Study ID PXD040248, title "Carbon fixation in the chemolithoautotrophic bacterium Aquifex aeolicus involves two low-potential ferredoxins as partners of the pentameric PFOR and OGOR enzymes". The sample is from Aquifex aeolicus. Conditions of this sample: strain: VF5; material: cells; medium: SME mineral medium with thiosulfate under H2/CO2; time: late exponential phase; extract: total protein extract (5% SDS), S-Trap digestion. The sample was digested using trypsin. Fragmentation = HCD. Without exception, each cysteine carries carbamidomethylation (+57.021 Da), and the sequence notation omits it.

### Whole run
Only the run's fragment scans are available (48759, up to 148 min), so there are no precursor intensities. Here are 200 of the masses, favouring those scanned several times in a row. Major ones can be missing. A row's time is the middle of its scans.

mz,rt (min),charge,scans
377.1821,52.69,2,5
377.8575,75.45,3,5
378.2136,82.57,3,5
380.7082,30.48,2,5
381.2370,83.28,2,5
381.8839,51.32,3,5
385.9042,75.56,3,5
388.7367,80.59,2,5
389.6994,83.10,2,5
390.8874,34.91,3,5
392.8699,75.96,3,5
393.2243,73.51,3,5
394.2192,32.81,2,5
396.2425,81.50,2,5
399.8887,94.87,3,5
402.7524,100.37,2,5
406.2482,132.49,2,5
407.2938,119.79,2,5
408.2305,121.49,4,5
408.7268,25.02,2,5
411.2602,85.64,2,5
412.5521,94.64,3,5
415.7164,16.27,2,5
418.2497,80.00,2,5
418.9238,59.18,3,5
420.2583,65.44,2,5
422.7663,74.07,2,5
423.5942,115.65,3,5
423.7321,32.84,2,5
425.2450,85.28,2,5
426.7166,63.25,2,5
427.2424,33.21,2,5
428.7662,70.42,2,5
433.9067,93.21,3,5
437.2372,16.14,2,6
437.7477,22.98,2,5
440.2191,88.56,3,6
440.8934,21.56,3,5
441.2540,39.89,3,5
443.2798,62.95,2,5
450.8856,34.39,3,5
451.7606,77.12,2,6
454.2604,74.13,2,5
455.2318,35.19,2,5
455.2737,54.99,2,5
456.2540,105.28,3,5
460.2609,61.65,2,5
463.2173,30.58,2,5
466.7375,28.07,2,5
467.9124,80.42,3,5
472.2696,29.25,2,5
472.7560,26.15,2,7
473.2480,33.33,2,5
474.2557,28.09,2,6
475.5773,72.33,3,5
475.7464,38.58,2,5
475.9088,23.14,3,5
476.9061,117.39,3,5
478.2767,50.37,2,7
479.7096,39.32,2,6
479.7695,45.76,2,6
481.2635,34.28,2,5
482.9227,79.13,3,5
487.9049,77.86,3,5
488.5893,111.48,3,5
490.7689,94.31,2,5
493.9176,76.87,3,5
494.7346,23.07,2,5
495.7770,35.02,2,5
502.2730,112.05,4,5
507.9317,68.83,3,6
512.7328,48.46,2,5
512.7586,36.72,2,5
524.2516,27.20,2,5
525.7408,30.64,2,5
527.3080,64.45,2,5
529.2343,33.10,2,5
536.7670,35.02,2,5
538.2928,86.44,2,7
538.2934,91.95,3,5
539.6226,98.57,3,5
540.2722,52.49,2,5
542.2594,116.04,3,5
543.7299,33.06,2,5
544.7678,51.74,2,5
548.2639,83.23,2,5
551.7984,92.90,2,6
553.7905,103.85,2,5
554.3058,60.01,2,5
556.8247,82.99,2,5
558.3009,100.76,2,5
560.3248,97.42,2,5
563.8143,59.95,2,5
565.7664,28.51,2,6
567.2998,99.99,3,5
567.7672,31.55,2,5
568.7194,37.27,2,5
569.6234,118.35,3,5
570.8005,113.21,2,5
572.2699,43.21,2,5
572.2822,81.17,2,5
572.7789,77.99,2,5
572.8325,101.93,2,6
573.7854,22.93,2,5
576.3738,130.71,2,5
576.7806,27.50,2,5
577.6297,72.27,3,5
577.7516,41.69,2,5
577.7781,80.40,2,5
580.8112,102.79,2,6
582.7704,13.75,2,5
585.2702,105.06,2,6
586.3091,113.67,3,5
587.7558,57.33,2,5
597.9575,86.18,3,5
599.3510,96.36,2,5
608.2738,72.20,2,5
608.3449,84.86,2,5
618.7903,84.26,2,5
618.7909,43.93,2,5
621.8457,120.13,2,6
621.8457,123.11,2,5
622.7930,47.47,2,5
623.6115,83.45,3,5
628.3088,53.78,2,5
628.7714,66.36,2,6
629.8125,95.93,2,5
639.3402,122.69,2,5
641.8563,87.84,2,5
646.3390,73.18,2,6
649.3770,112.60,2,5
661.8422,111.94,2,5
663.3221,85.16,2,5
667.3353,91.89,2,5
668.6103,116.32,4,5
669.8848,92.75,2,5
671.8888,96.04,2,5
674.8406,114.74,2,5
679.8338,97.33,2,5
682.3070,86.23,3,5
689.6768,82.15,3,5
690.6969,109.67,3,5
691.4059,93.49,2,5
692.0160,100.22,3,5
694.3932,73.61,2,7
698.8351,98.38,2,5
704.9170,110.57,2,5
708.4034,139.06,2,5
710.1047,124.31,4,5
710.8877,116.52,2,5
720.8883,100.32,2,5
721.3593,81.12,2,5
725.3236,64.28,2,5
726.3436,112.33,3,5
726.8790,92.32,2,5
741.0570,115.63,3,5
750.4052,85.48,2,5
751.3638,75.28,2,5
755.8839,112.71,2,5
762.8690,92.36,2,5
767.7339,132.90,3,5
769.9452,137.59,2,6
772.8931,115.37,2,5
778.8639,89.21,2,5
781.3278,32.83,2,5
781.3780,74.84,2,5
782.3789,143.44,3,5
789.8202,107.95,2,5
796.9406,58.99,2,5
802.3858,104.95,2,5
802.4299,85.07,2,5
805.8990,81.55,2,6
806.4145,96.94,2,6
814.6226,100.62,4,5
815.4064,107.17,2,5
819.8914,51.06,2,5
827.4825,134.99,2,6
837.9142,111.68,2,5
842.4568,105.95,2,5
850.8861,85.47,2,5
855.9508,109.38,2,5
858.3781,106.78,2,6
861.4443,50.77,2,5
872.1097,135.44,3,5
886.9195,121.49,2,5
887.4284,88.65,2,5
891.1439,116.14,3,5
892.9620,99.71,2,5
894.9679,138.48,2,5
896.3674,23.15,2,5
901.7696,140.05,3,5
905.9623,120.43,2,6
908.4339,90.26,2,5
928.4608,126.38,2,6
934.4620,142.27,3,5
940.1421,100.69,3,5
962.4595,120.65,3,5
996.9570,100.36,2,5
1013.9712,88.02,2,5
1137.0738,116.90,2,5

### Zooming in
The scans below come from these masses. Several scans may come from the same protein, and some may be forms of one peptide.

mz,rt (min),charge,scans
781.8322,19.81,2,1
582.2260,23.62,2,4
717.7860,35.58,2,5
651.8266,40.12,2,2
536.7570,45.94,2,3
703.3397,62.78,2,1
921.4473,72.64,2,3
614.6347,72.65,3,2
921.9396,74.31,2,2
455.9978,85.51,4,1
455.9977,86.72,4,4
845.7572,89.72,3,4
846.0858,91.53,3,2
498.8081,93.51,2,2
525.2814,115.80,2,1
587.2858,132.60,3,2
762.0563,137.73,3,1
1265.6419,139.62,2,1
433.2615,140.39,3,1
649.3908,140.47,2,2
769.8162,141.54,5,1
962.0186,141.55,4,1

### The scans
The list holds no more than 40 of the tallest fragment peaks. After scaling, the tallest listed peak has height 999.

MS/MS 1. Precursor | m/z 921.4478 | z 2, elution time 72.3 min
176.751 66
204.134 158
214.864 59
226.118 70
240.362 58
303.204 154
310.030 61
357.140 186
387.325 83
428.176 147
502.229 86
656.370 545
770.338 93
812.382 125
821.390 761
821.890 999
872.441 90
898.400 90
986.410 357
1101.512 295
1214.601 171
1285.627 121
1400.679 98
Suggested sequence: LSPGSDAINDTDPQQVGK
How sure: 99%
Peak annotations: 204.134 y2; 226.118 int PQ; 303.204 y3; 357.140 int PGSD; 428.176 int PGSDA; 656.370 y6; 812.382 y16-H2O++; 821.390 y16++; 821.890 y16++ M+1; 872.441 y8; 1101.512 y10; 1214.601 y11; 1285.627 y12; 1400.679 y13

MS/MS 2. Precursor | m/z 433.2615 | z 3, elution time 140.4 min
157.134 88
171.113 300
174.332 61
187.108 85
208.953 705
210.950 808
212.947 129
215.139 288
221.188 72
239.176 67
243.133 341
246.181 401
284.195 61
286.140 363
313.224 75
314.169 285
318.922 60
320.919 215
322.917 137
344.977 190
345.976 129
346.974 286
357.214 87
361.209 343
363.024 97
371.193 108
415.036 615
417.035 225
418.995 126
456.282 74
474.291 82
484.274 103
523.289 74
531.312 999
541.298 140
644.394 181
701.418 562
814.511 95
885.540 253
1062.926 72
Suggested sequence: GILEALGLGIDVK
How sure: 99%
Peak annotations: 171.113 b2; 246.181 y2; 284.195 b3; 286.140 int GID; 314.169 int LEA; 361.209 y3; 371.193 int EALG; 456.282 y4-H2O; 474.291 y4; 484.274 b5; 531.312 y5; 644.394 y6; 701.418 y7; 814.511 y8; 885.540 y9

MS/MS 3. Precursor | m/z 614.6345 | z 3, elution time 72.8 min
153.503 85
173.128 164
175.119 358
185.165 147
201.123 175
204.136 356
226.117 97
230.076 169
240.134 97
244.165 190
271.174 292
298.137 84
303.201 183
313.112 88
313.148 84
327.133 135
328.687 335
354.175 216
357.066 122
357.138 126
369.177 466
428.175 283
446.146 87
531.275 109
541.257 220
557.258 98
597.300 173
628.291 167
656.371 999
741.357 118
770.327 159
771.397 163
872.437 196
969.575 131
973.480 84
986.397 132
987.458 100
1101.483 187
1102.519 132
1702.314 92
Same neutral mass as scan 1, at another charge. The peaks in common include that scan's y2, y3, y6 and y8.
Suggested sequence: LSPGSDAINDTDPQQVGK
How sure: 99%
Peak annotations: 173.128 a2; 201.123 b2; 204.136 y2; 303.201 y3; 328.687 y6++; 354.175 int PQQ; 357.138 int PGSD; 428.175 int PGSDA; 541.257 int PGSDAI; 557.258 b6; 628.291 b7; 656.371 y6; 771.397 y7; 872.437 y8; 987.458 y9

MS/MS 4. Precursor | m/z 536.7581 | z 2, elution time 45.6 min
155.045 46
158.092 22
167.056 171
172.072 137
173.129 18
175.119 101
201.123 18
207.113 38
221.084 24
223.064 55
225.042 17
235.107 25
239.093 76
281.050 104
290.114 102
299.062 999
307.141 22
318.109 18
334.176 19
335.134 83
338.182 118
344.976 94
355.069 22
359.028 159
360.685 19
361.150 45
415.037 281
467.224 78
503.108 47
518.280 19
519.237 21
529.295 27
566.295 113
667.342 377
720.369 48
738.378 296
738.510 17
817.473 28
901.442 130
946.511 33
Suggested sequence: GNYATVEYR
How sure: 99%
Peak annotations: 155.045 b2-NH3; 158.092 y1-NH3; 172.072 b2; 173.129 int TV-CO; 175.119 y1; 201.123 int TV; 207.113 int YA-CO; 235.107 int YA; 307.141 a3; 318.109 b3-NH3; 334.176 y5++; 335.134 b3; 338.182 y2; 360.685 y6-H2O++; 467.224 y3; 566.295 y4; 667.342 y5; 720.369 y6-H2O; 738.378 y6; 901.442 y7

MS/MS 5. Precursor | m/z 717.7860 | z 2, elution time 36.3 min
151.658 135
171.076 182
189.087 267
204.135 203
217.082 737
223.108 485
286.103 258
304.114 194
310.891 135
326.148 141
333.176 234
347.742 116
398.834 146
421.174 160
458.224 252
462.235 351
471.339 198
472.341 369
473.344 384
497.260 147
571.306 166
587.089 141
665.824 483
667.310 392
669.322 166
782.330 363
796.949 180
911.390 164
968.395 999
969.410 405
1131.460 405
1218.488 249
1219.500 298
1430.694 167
Suggested sequence: TDSYGEDGNYEGK
How sure: 99%
Peak annotations: 189.087 a2; 204.135 y2; 217.082 b2; 286.103 b3-H2O; 304.114 b3; 333.176 y3; 667.310 y6; 782.330 y7; 968.395 y9; 1131.460 y10; 1218.488 y11; 1219.500 y11 M+1

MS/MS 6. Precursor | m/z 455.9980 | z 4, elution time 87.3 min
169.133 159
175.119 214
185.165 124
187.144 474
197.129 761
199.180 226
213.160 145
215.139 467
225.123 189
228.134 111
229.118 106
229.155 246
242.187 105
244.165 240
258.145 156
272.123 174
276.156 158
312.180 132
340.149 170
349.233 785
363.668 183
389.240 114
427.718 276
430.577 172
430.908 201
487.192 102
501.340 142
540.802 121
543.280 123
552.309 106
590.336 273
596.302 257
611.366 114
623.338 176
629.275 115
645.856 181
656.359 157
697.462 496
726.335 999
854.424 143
Suggested sequence: EIDGVQVIIKPGMEHR
How sure: 90%
Peak annotations: 175.119 y1; 215.139 a2; 225.123 b2-H2O; 272.123 int DGV; 312.180 y2; 340.149 b3-H2O; 363.668 y6++; 427.718 y7++; 540.802 y9++; 590.336 y10++; 629.275 y5; 645.856 y11-NH3++; 726.335 y6; 854.424 y7

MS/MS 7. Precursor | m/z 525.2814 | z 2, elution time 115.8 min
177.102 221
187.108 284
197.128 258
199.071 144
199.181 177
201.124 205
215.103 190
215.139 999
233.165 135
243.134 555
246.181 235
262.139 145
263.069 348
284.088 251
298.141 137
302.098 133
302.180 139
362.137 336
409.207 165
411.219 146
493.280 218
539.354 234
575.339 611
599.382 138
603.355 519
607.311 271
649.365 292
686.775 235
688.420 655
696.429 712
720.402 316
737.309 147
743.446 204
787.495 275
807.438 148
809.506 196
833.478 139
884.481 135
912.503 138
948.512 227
Suggested sequence: M[+15.9949]DVISELVK
How sure: 99%
Peak annotations: 199.071 b2-CH4SO; 246.181 y2; 263.069 b2; 298.141 b3-CH4SO; 362.137 b3; 493.280 precursor-CH4SO++; 575.339 y5; 688.420 y6; 787.495 y7

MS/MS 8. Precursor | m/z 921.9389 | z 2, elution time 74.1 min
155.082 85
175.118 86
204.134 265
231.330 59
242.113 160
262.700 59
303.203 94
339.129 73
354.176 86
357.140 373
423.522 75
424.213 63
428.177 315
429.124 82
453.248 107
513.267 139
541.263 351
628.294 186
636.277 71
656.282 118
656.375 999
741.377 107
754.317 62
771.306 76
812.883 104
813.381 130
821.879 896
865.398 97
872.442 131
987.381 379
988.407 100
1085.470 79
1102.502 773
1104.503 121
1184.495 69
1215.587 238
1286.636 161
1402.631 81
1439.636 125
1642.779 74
Compared with scan 3, this peptide measures about 0.98 Da heavier. Recurring here: that scan's b7, y2, y3, y6 and y8.
Suggested sequence: LSPGSDAIN[+0.9840]DTDPQQVGK
How sure: 90%
Peak annotations: 155.082 int PG; 204.134 y2; 242.113 int SPG; 303.203 y3; 354.176 int PQQ; 357.140 int PGSD; 428.177 int PGSDA; 453.248 int PQQV; 541.263 int PGSDAI; 628.294 b7; 656.375 y6; 741.377 b8; 812.883 y16-H2O++; 813.381 y16-H2O++ M+1; 821.879 y16++; 865.398 y17++; 872.442 y8; 1085.470 y10-NH3; 1102.502 y10; 1215.587 y11

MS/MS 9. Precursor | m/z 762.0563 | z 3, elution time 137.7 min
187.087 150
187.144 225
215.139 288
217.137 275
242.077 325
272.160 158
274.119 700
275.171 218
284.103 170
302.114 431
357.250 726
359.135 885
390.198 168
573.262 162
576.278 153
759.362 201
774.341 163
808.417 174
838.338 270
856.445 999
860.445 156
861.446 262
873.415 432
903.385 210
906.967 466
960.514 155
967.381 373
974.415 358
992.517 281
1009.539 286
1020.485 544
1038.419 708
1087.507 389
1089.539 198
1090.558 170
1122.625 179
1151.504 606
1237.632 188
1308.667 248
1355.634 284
Suggested sequence: DWGITPGSGPGHLGLFGYDPIK
How sure: 90%
Peak annotations: 272.160 int GIT; 274.119 a2; 284.103 b2-H2O; 302.114 b2; 357.250 y3; 359.135 b3; 573.262 b5; 856.445 y17++; 906.967 y18++; 992.517 y9-NH3; 1009.539 y9; 1122.625 y10

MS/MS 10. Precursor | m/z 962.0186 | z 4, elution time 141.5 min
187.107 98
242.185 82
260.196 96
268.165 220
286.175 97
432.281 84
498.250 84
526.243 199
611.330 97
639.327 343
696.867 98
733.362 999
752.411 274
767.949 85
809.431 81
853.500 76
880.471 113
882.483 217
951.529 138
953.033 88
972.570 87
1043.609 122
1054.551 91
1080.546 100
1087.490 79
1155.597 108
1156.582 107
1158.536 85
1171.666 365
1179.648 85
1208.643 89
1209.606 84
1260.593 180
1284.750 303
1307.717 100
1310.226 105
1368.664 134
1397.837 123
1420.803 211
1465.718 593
Suggested sequence: VSVIEDFDAHLPQFLELKPDVLAITGDHSTPSILK
How sure: 60%
Next best: anything else - 40%
Peak annotations: 187.107 b2; 242.185 y2-H2O; 260.196 y2; 268.165 b3-H2O; 286.175 b3; 882.483 y17++; 1054.551 y10; 1155.597 y11; 1310.226 y24++

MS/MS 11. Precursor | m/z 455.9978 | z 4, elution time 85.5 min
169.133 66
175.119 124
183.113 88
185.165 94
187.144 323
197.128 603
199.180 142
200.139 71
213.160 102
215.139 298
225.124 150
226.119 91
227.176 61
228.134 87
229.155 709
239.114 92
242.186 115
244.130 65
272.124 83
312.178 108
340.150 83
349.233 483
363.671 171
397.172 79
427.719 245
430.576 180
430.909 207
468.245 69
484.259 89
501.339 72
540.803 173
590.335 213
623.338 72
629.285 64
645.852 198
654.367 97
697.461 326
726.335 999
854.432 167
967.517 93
The same precursor as scan 6, but 2 min earlier. Recurring here: scan 6's y2, y5, y6, y6++, y7, y7++, y9++ and y10++.
Suggested sequence: EIDGVQVIIKPGMEHR
How sure: 99%
Peak annotations: 175.119 y1; 185.165 int VI-CO; 199.180 int II-CO; 200.139 int VQ-CO; 213.160 int VI; 215.139 a2; 225.124 b2-H2O; 227.176 int II; 228.134 int VQ; 242.186 int IK; 272.124 int DGV; 312.178 y2; 340.150 b3-H2O; 363.671 y6++; 397.172 b4-H2O; 427.719 y7++; 484.259 y8++; 540.803 y9++; 590.335 y10++; 629.285 y5; 645.852 y11-NH3++; 654.367 y11++; 726.335 y6; 854.432 y7; 967.517 y8

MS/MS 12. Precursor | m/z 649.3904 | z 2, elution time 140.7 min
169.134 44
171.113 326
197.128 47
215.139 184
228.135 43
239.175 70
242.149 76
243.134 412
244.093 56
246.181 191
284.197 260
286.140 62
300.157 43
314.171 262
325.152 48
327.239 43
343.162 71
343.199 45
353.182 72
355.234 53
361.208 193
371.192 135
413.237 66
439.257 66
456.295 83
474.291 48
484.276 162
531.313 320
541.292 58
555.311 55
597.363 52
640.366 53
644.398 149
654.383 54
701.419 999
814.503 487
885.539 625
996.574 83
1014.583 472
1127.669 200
The same neutral mass as scan 2, at another charge and at about the same time. Recurring here: scan 2's y2, y3, y4, y5, y6, y7, y8 and y9.
Suggested sequence: GILEALGLGIDVK
How sure: 99%
Peak annotations: 171.113 b2; 215.139 int LE-CO; 228.135 int GLG; 242.149 int ALG; 243.134 int LE; 246.181 y2; 284.197 b3; 286.140 int GID; 314.171 int LEA; 343.199 y3-H2O; 355.234 int ALGL; 361.208 y3; 371.192 int EALG; 413.237 b4; 474.291 y4; 484.276 b5; 531.313 y5; 597.363 b6; 644.398 y6; 654.383 b7; 701.419 y7; 814.503 y8; 885.539 y9; 996.574 y10-H2O; 1014.583 y10; 1127.669 y11

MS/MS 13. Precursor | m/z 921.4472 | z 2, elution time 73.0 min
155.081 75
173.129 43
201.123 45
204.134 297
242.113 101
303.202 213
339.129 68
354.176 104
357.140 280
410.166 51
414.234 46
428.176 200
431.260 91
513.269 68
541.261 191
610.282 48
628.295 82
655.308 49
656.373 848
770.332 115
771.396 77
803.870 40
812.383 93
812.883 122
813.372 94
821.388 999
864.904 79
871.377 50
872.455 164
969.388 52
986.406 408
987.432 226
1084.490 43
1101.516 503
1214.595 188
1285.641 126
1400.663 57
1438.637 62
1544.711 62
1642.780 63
The same precursor as scan 1. Recurring here: scan 1's y3, y6, y8, y10, y11, y12, y13 and y16++.
Suggested sequence: LSPGSDAINDTDPQQVGK
How sure: 99%
Peak annotations: 155.081 int PG; 173.129 a2; 201.123 b2; 204.134 y2; 242.113 int SPG; 303.202 y3; 354.176 int PQQ; 357.140 int PGSD; 414.234 y4-NH3; 428.176 int PGSDA; 431.260 y4; 541.261 int PGSDAI; 610.282 b7-H2O; 628.295 b7; 656.373 y6; 771.396 y7; 812.383 y16-H2O++; 812.883 y16-NH3++; 821.388 y16++; 864.904 y17++; 872.455 y8; 1084.490 y10-NH3; 1101.516 y10; 1214.595 y11; 1285.641 y12; 1400.663 y13; 1544.711 y15

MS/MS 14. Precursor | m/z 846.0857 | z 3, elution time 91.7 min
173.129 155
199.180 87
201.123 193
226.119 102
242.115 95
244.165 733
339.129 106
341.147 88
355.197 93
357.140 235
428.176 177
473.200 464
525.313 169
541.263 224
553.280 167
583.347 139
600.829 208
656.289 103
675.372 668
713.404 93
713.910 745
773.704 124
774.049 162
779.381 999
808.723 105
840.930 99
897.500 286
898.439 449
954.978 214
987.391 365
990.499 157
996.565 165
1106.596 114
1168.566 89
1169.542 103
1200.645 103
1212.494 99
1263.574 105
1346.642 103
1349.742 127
Against scan 8, this peptide measures about 693.37 Da heavier. Shifted by that mass, divided by the ion's charge: that scan's y2 to 897.500 (y8 here), y3 to 996.565 (y9 here), y6 to 1349.742 (y12 here), y16++ to 1168.566 (y22++ here).
Suggested sequence: LSPGSDAIN[+0.9840]DTDPQQVGKEPLEPK
How sure: 90%
Peak annotations: 173.129 a2; 201.123 b2; 242.115 int SPG; 244.165 y2; 341.147 int DPQ; 355.197 b4; 357.140 int PGSD; 428.176 int PGSDA; 541.263 int PGSDAI; 583.347 y5; 675.372 y12++; 779.381 y22+++; 840.930 y15++; 897.500 y8; 898.439 y16++; 954.978 y17++; 990.499 y18++; 996.565 y9; 1168.566 y22++; 1349.742 y12

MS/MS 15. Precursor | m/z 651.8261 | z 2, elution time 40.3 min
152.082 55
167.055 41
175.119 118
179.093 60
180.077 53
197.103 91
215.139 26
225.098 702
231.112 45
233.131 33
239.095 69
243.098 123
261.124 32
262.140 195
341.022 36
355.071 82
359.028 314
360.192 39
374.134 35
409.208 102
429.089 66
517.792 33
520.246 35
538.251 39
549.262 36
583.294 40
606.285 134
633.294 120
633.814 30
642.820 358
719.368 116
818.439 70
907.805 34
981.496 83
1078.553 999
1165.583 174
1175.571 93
Suggested sequence: HSPYVLGGTSER
How sure: 99%
Peak annotations: 175.119 y1; 197.103 a2; 225.098 b2; 233.131 int PY-CO; 261.124 int PY; 360.192 y7++; 549.262 y5; 583.294 y11++; 606.285 y6; 642.820 precursor-H2O++; 719.368 y7; 818.439 y8; 981.496 y9; 1078.553 y10; 1165.583 y11

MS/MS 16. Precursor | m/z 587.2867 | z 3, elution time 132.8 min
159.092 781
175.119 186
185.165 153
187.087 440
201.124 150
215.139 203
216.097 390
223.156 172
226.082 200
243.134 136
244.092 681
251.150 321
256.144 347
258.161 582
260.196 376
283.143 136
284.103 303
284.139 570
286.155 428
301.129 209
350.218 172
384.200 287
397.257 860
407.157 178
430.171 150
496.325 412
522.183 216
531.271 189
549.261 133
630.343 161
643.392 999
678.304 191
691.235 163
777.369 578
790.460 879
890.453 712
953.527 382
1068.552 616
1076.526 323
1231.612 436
Suggested sequence: VWNEYDYFFVHIK
How sure: 99%
Peak annotations: 159.092 imm W; 216.097 int NE-CO; 223.156 int HI-CO; 226.082 int NE-H2O; 244.092 int NE; 251.150 int HI; 258.161 a2; 260.196 y2; 286.155 b2; 301.129 int WN; 350.218 int VHI; 384.200 int FVH; 397.257 y3; 407.157 int NEY; 430.171 int WNE; 496.325 y4; 522.183 int NEYD; 531.271 int FFVH; 643.392 y5; 790.460 y6; 953.527 y7; 1068.552 y8; 1231.612 y9

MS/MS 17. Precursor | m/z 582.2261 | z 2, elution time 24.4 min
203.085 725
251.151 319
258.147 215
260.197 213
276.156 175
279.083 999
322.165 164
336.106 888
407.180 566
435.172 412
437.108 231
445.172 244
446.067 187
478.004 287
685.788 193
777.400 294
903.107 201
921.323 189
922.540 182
Suggested sequence: no reliable match

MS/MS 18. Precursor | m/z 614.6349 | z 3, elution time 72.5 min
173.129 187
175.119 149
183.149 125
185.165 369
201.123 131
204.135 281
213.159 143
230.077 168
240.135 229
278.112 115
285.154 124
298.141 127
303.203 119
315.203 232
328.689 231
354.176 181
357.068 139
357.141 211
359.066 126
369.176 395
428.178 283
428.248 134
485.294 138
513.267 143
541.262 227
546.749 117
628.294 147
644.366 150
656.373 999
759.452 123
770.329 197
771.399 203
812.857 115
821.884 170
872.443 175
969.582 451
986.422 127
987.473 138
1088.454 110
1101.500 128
Same precursor as scan 3 and at about the same time. Recurring here: that scan's b7, y2, y3, y6, y6++, y7, y8 and y9.
Suggested sequence: LSPGSDAINDTDPQQVGK
How sure: 99%
Peak annotations: 173.129 a2; 201.123 b2; 204.135 y2; 285.154 int QVG; 303.203 y3; 328.689 y6++; 354.176 int PQQ; 357.141 int PGSD; 428.178 int PGSDA; 541.262 int PGSDAI; 628.294 b7; 656.373 y6; 771.399 y7; 872.443 y8; 987.473 y9

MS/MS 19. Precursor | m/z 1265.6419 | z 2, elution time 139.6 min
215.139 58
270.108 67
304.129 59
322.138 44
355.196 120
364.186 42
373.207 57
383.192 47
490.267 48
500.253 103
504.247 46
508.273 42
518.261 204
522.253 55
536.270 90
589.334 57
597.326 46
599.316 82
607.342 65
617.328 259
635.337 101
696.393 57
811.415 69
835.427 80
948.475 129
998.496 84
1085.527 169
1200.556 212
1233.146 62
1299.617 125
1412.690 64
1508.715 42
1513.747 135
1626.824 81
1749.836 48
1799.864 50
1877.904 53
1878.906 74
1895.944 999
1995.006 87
Suggested sequence: TLGTYVPGDITLVDSYGNEFQLK
How sure: 99%
Peak annotations: 215.139 b2; 270.108 int PGD; 304.129 int GTY-H2O; 322.138 int GTY; 355.196 b4-H2O; 364.186 int TYV; 373.207 b4; 383.192 int PGDI; 508.273 a5; 518.261 b5-H2O; 536.270 b5; 597.326 int PGDITL; 607.342 a6; 617.328 b6-H2O; 635.337 b6; 835.427 y7; 948.475 y17++; 998.496 y8; 1085.527 y9; 1200.556 y10; 1299.617 y11; 1412.690 y12; 1513.747 y13; 1626.824 y14; 1877.904 y17-H2O; 1878.906 y17-NH3; 1895.944 y17; 1995.006 y18

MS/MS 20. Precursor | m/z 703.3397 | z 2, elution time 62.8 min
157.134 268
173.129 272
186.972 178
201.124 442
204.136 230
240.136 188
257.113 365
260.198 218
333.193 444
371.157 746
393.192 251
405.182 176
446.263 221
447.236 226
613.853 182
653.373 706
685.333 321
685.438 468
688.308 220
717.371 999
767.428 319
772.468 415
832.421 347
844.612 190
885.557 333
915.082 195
Suggested sequence: no confident match

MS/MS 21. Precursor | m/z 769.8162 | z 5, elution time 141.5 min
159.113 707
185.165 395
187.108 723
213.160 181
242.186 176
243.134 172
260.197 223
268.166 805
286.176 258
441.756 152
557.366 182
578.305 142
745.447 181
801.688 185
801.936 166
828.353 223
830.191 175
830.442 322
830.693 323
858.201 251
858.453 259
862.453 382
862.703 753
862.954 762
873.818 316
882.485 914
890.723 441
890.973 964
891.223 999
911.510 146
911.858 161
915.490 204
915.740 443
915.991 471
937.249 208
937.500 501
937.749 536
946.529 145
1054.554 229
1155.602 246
Suggested sequence: VSVIEDFDAHLPQFLELKPDVLAITGDHSTPSILK
How sure: 90%
Peak annotations: 159.113 a2; 187.108 b2; 242.186 y2-H2O; 260.197 y2; 268.166 b3-H2O; 286.176 b3; 441.756 y8++; 557.366 y5; 578.305 y11++; 745.447 y7; 873.818 y24+++; 882.485 y17++; 911.510 y25+++; 946.529 y18++; 1054.554 y10; 1155.602 y11

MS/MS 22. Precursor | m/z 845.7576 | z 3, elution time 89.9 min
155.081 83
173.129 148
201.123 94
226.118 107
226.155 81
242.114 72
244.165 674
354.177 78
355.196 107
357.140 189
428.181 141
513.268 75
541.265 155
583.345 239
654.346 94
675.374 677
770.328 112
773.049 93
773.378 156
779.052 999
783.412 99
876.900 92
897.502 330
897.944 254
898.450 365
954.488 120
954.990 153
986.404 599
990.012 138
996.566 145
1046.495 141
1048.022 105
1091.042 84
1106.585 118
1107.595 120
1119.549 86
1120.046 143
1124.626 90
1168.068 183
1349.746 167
Relative to scan 14, this peptide measures about 0.98 Da lighter. Recurring here: that scan's b2, b4, y2, y5, y8, y9, y12 and y12++. Shifted by that mass, divided by the ion's charge: that scan's y16++ to 897.944, y17++ to 954.488, y18++ to 990.012, y22++ to 1168.068, y22+++ to 779.052.
Suggested sequence: LSPGSDAINDTDPQQVGKEPLEPK
How sure: 99%
Peak annotations: 155.081 int PG; 173.129 a2; 201.123 b2; 226.118 int PQ; 226.155 y2-H2O; 242.114 int SPG; 244.165 y2; 354.177 int PQQ; 355.196 b4; 357.140 int PGSD; 541.265 int PGSDAI; 583.345 y5; 675.374 y12++; 779.052 y22+++; 783.412 y14++; 897.502 y8; 897.944 y16++; 898.450 y16++ M+1; 954.488 y17++; 954.990 y17++ M+1; 990.012 y18++; 996.566 y9; 1091.042 y20++; 1107.595 y10-NH3; 1119.549 y21++; 1120.046 y21++ M+1; 1124.626 y10; 1168.068 y22++; 1349.746 y12

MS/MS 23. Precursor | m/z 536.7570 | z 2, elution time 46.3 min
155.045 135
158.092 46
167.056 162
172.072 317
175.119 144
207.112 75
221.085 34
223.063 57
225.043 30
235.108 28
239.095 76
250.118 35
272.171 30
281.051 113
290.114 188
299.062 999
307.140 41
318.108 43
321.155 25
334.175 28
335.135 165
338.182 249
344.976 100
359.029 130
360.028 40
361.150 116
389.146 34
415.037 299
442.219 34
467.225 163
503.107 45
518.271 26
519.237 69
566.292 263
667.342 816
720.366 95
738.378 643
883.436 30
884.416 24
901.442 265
Same precursor as scan 4. Shared peaks include that scan's y1, y2, y3, y4, y5, y5++, y6 and y7.
Suggested sequence: GNYATVEYR
How sure: 99%
Peak annotations: 155.045 b2-NH3; 158.092 y1-NH3; 172.072 b2; 175.119 y1; 207.112 int YA-CO; 235.108 int YA; 307.140 a3; 318.108 b3-NH3; 321.155 y2-NH3; 334.175 y5++; 335.135 b3; 338.182 y2; 389.146 b4-NH3; 442.219 y7-H2O++; 467.225 y3; 566.292 y4; 667.342 y5; 720.366 y6-H2O; 738.378 y6; 883.436 y7-H2O; 884.416 y7-NH3; 901.442 y7

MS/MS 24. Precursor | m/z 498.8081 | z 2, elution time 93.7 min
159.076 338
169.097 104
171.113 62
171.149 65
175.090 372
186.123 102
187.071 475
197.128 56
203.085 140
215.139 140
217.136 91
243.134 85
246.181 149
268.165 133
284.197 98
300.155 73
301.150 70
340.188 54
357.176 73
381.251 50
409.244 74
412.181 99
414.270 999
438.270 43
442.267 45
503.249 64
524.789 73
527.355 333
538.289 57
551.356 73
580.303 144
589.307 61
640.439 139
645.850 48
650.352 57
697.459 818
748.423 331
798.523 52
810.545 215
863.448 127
Suggested sequence: GELGIIPAVK
How sure: 99%
Peak annotations: 159.076 a2; 169.097 int PA; 171.113 int LG; 187.071 b2; 215.139 int EL-CO; 243.134 int EL; 246.181 y2; 268.165 int PAV; 284.197 int LGI; 300.155 b3; 357.176 b4; 381.251 int GIIP; 414.270 y4; 527.355 y5; 640.439 y6; 697.459 y7; 810.545 y8
Probably mixed in: AMIEGKDPLEYVK/3 at m/z 498.26, with 203.085 b2; 409.244 y3; 538.289 y4; 748.423 y6; 863.448 y7

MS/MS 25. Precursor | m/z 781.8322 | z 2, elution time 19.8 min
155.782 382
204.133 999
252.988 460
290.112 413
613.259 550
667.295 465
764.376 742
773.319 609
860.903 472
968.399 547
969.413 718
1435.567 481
Against scan 5, this peptide measures about 128.09 Da heavier. Recurring here: scan 5's y2, y6 and y9.
Suggested sequence: KTDSYGEDGNYEGK
How sure: 60%
Next best: anything else - 40%
Peak annotations: 204.133 y2; 667.295 y6; 773.319 precursor-NH3++; 968.399 y9

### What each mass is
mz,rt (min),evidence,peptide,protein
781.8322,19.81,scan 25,KTDSYGEDGNYEGK (uncertain),"apgM, if the peptide is right"
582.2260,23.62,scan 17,unlabelled,-
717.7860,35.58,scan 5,TDSYGEDGNYEGK,apgM
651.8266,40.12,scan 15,HSPYVLGGTSER,apgM
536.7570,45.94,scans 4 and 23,GNYATVEYR,apgM
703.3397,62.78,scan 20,unlabelled,-
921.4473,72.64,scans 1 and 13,LSPGSDAINDTDPQQVGK,apgM
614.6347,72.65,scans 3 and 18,LSPGSDAINDTDPQQVGK,apgM
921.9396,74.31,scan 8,LSPGSDAIN[+0.9840]DTDPQQVGK,apgM
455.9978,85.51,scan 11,EIDGVQVIIKPGMEHR,apgM
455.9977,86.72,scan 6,EIDGVQVIIKPGMEHR,apgM
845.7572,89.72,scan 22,LSPGSDAINDTDPQQVGKEPLEPK,apgM
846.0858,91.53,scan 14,LSPGSDAIN[+0.9840]DTDPQQVGKEPLEPK,apgM
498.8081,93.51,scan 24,GELGIIPAVK,apgM
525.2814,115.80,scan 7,M[+15.9949]DVISELVK,apgM
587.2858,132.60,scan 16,VWNEYDYFFVHIK,apgM
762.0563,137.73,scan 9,DWGITPGSGPGHLGLFGYDPIK,apgM
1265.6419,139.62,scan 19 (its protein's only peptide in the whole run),TLGTYVPGDITLVDSYGNEFQLK,SCO family protein (O67938) (rests on one peptide)
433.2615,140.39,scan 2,GILEALGLGIDVK,apgM
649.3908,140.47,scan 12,GILEALGLGIDVK,apgM
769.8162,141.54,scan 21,VSVIEDFDAHLPQFLELKPDVLAITGDHSTPSILK,apgM
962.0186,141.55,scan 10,VSVIEDFDAHLPQFLELKPDVLAITGDHSTPSILK (uncertain),"apgM, if the peptide is right"

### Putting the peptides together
- Scans 1, 2, 3, 4, 5, 6, 7, 8, 9, 11, 12, 13, 14, 15, 16, 18, 21, 22, 23 and 24: 12 peptides of Probable 2,3-bisphosphoglycerate-independent phosphoglycerate mutase (apgM, O66820). These scans cover residues 1-9, 59-80, 86-98, 106-114, 146-161, 172-195, 288-300, 302-349, 361-372 and 381-390 of its 407 residues. Scans 10 and 25 may belong here too.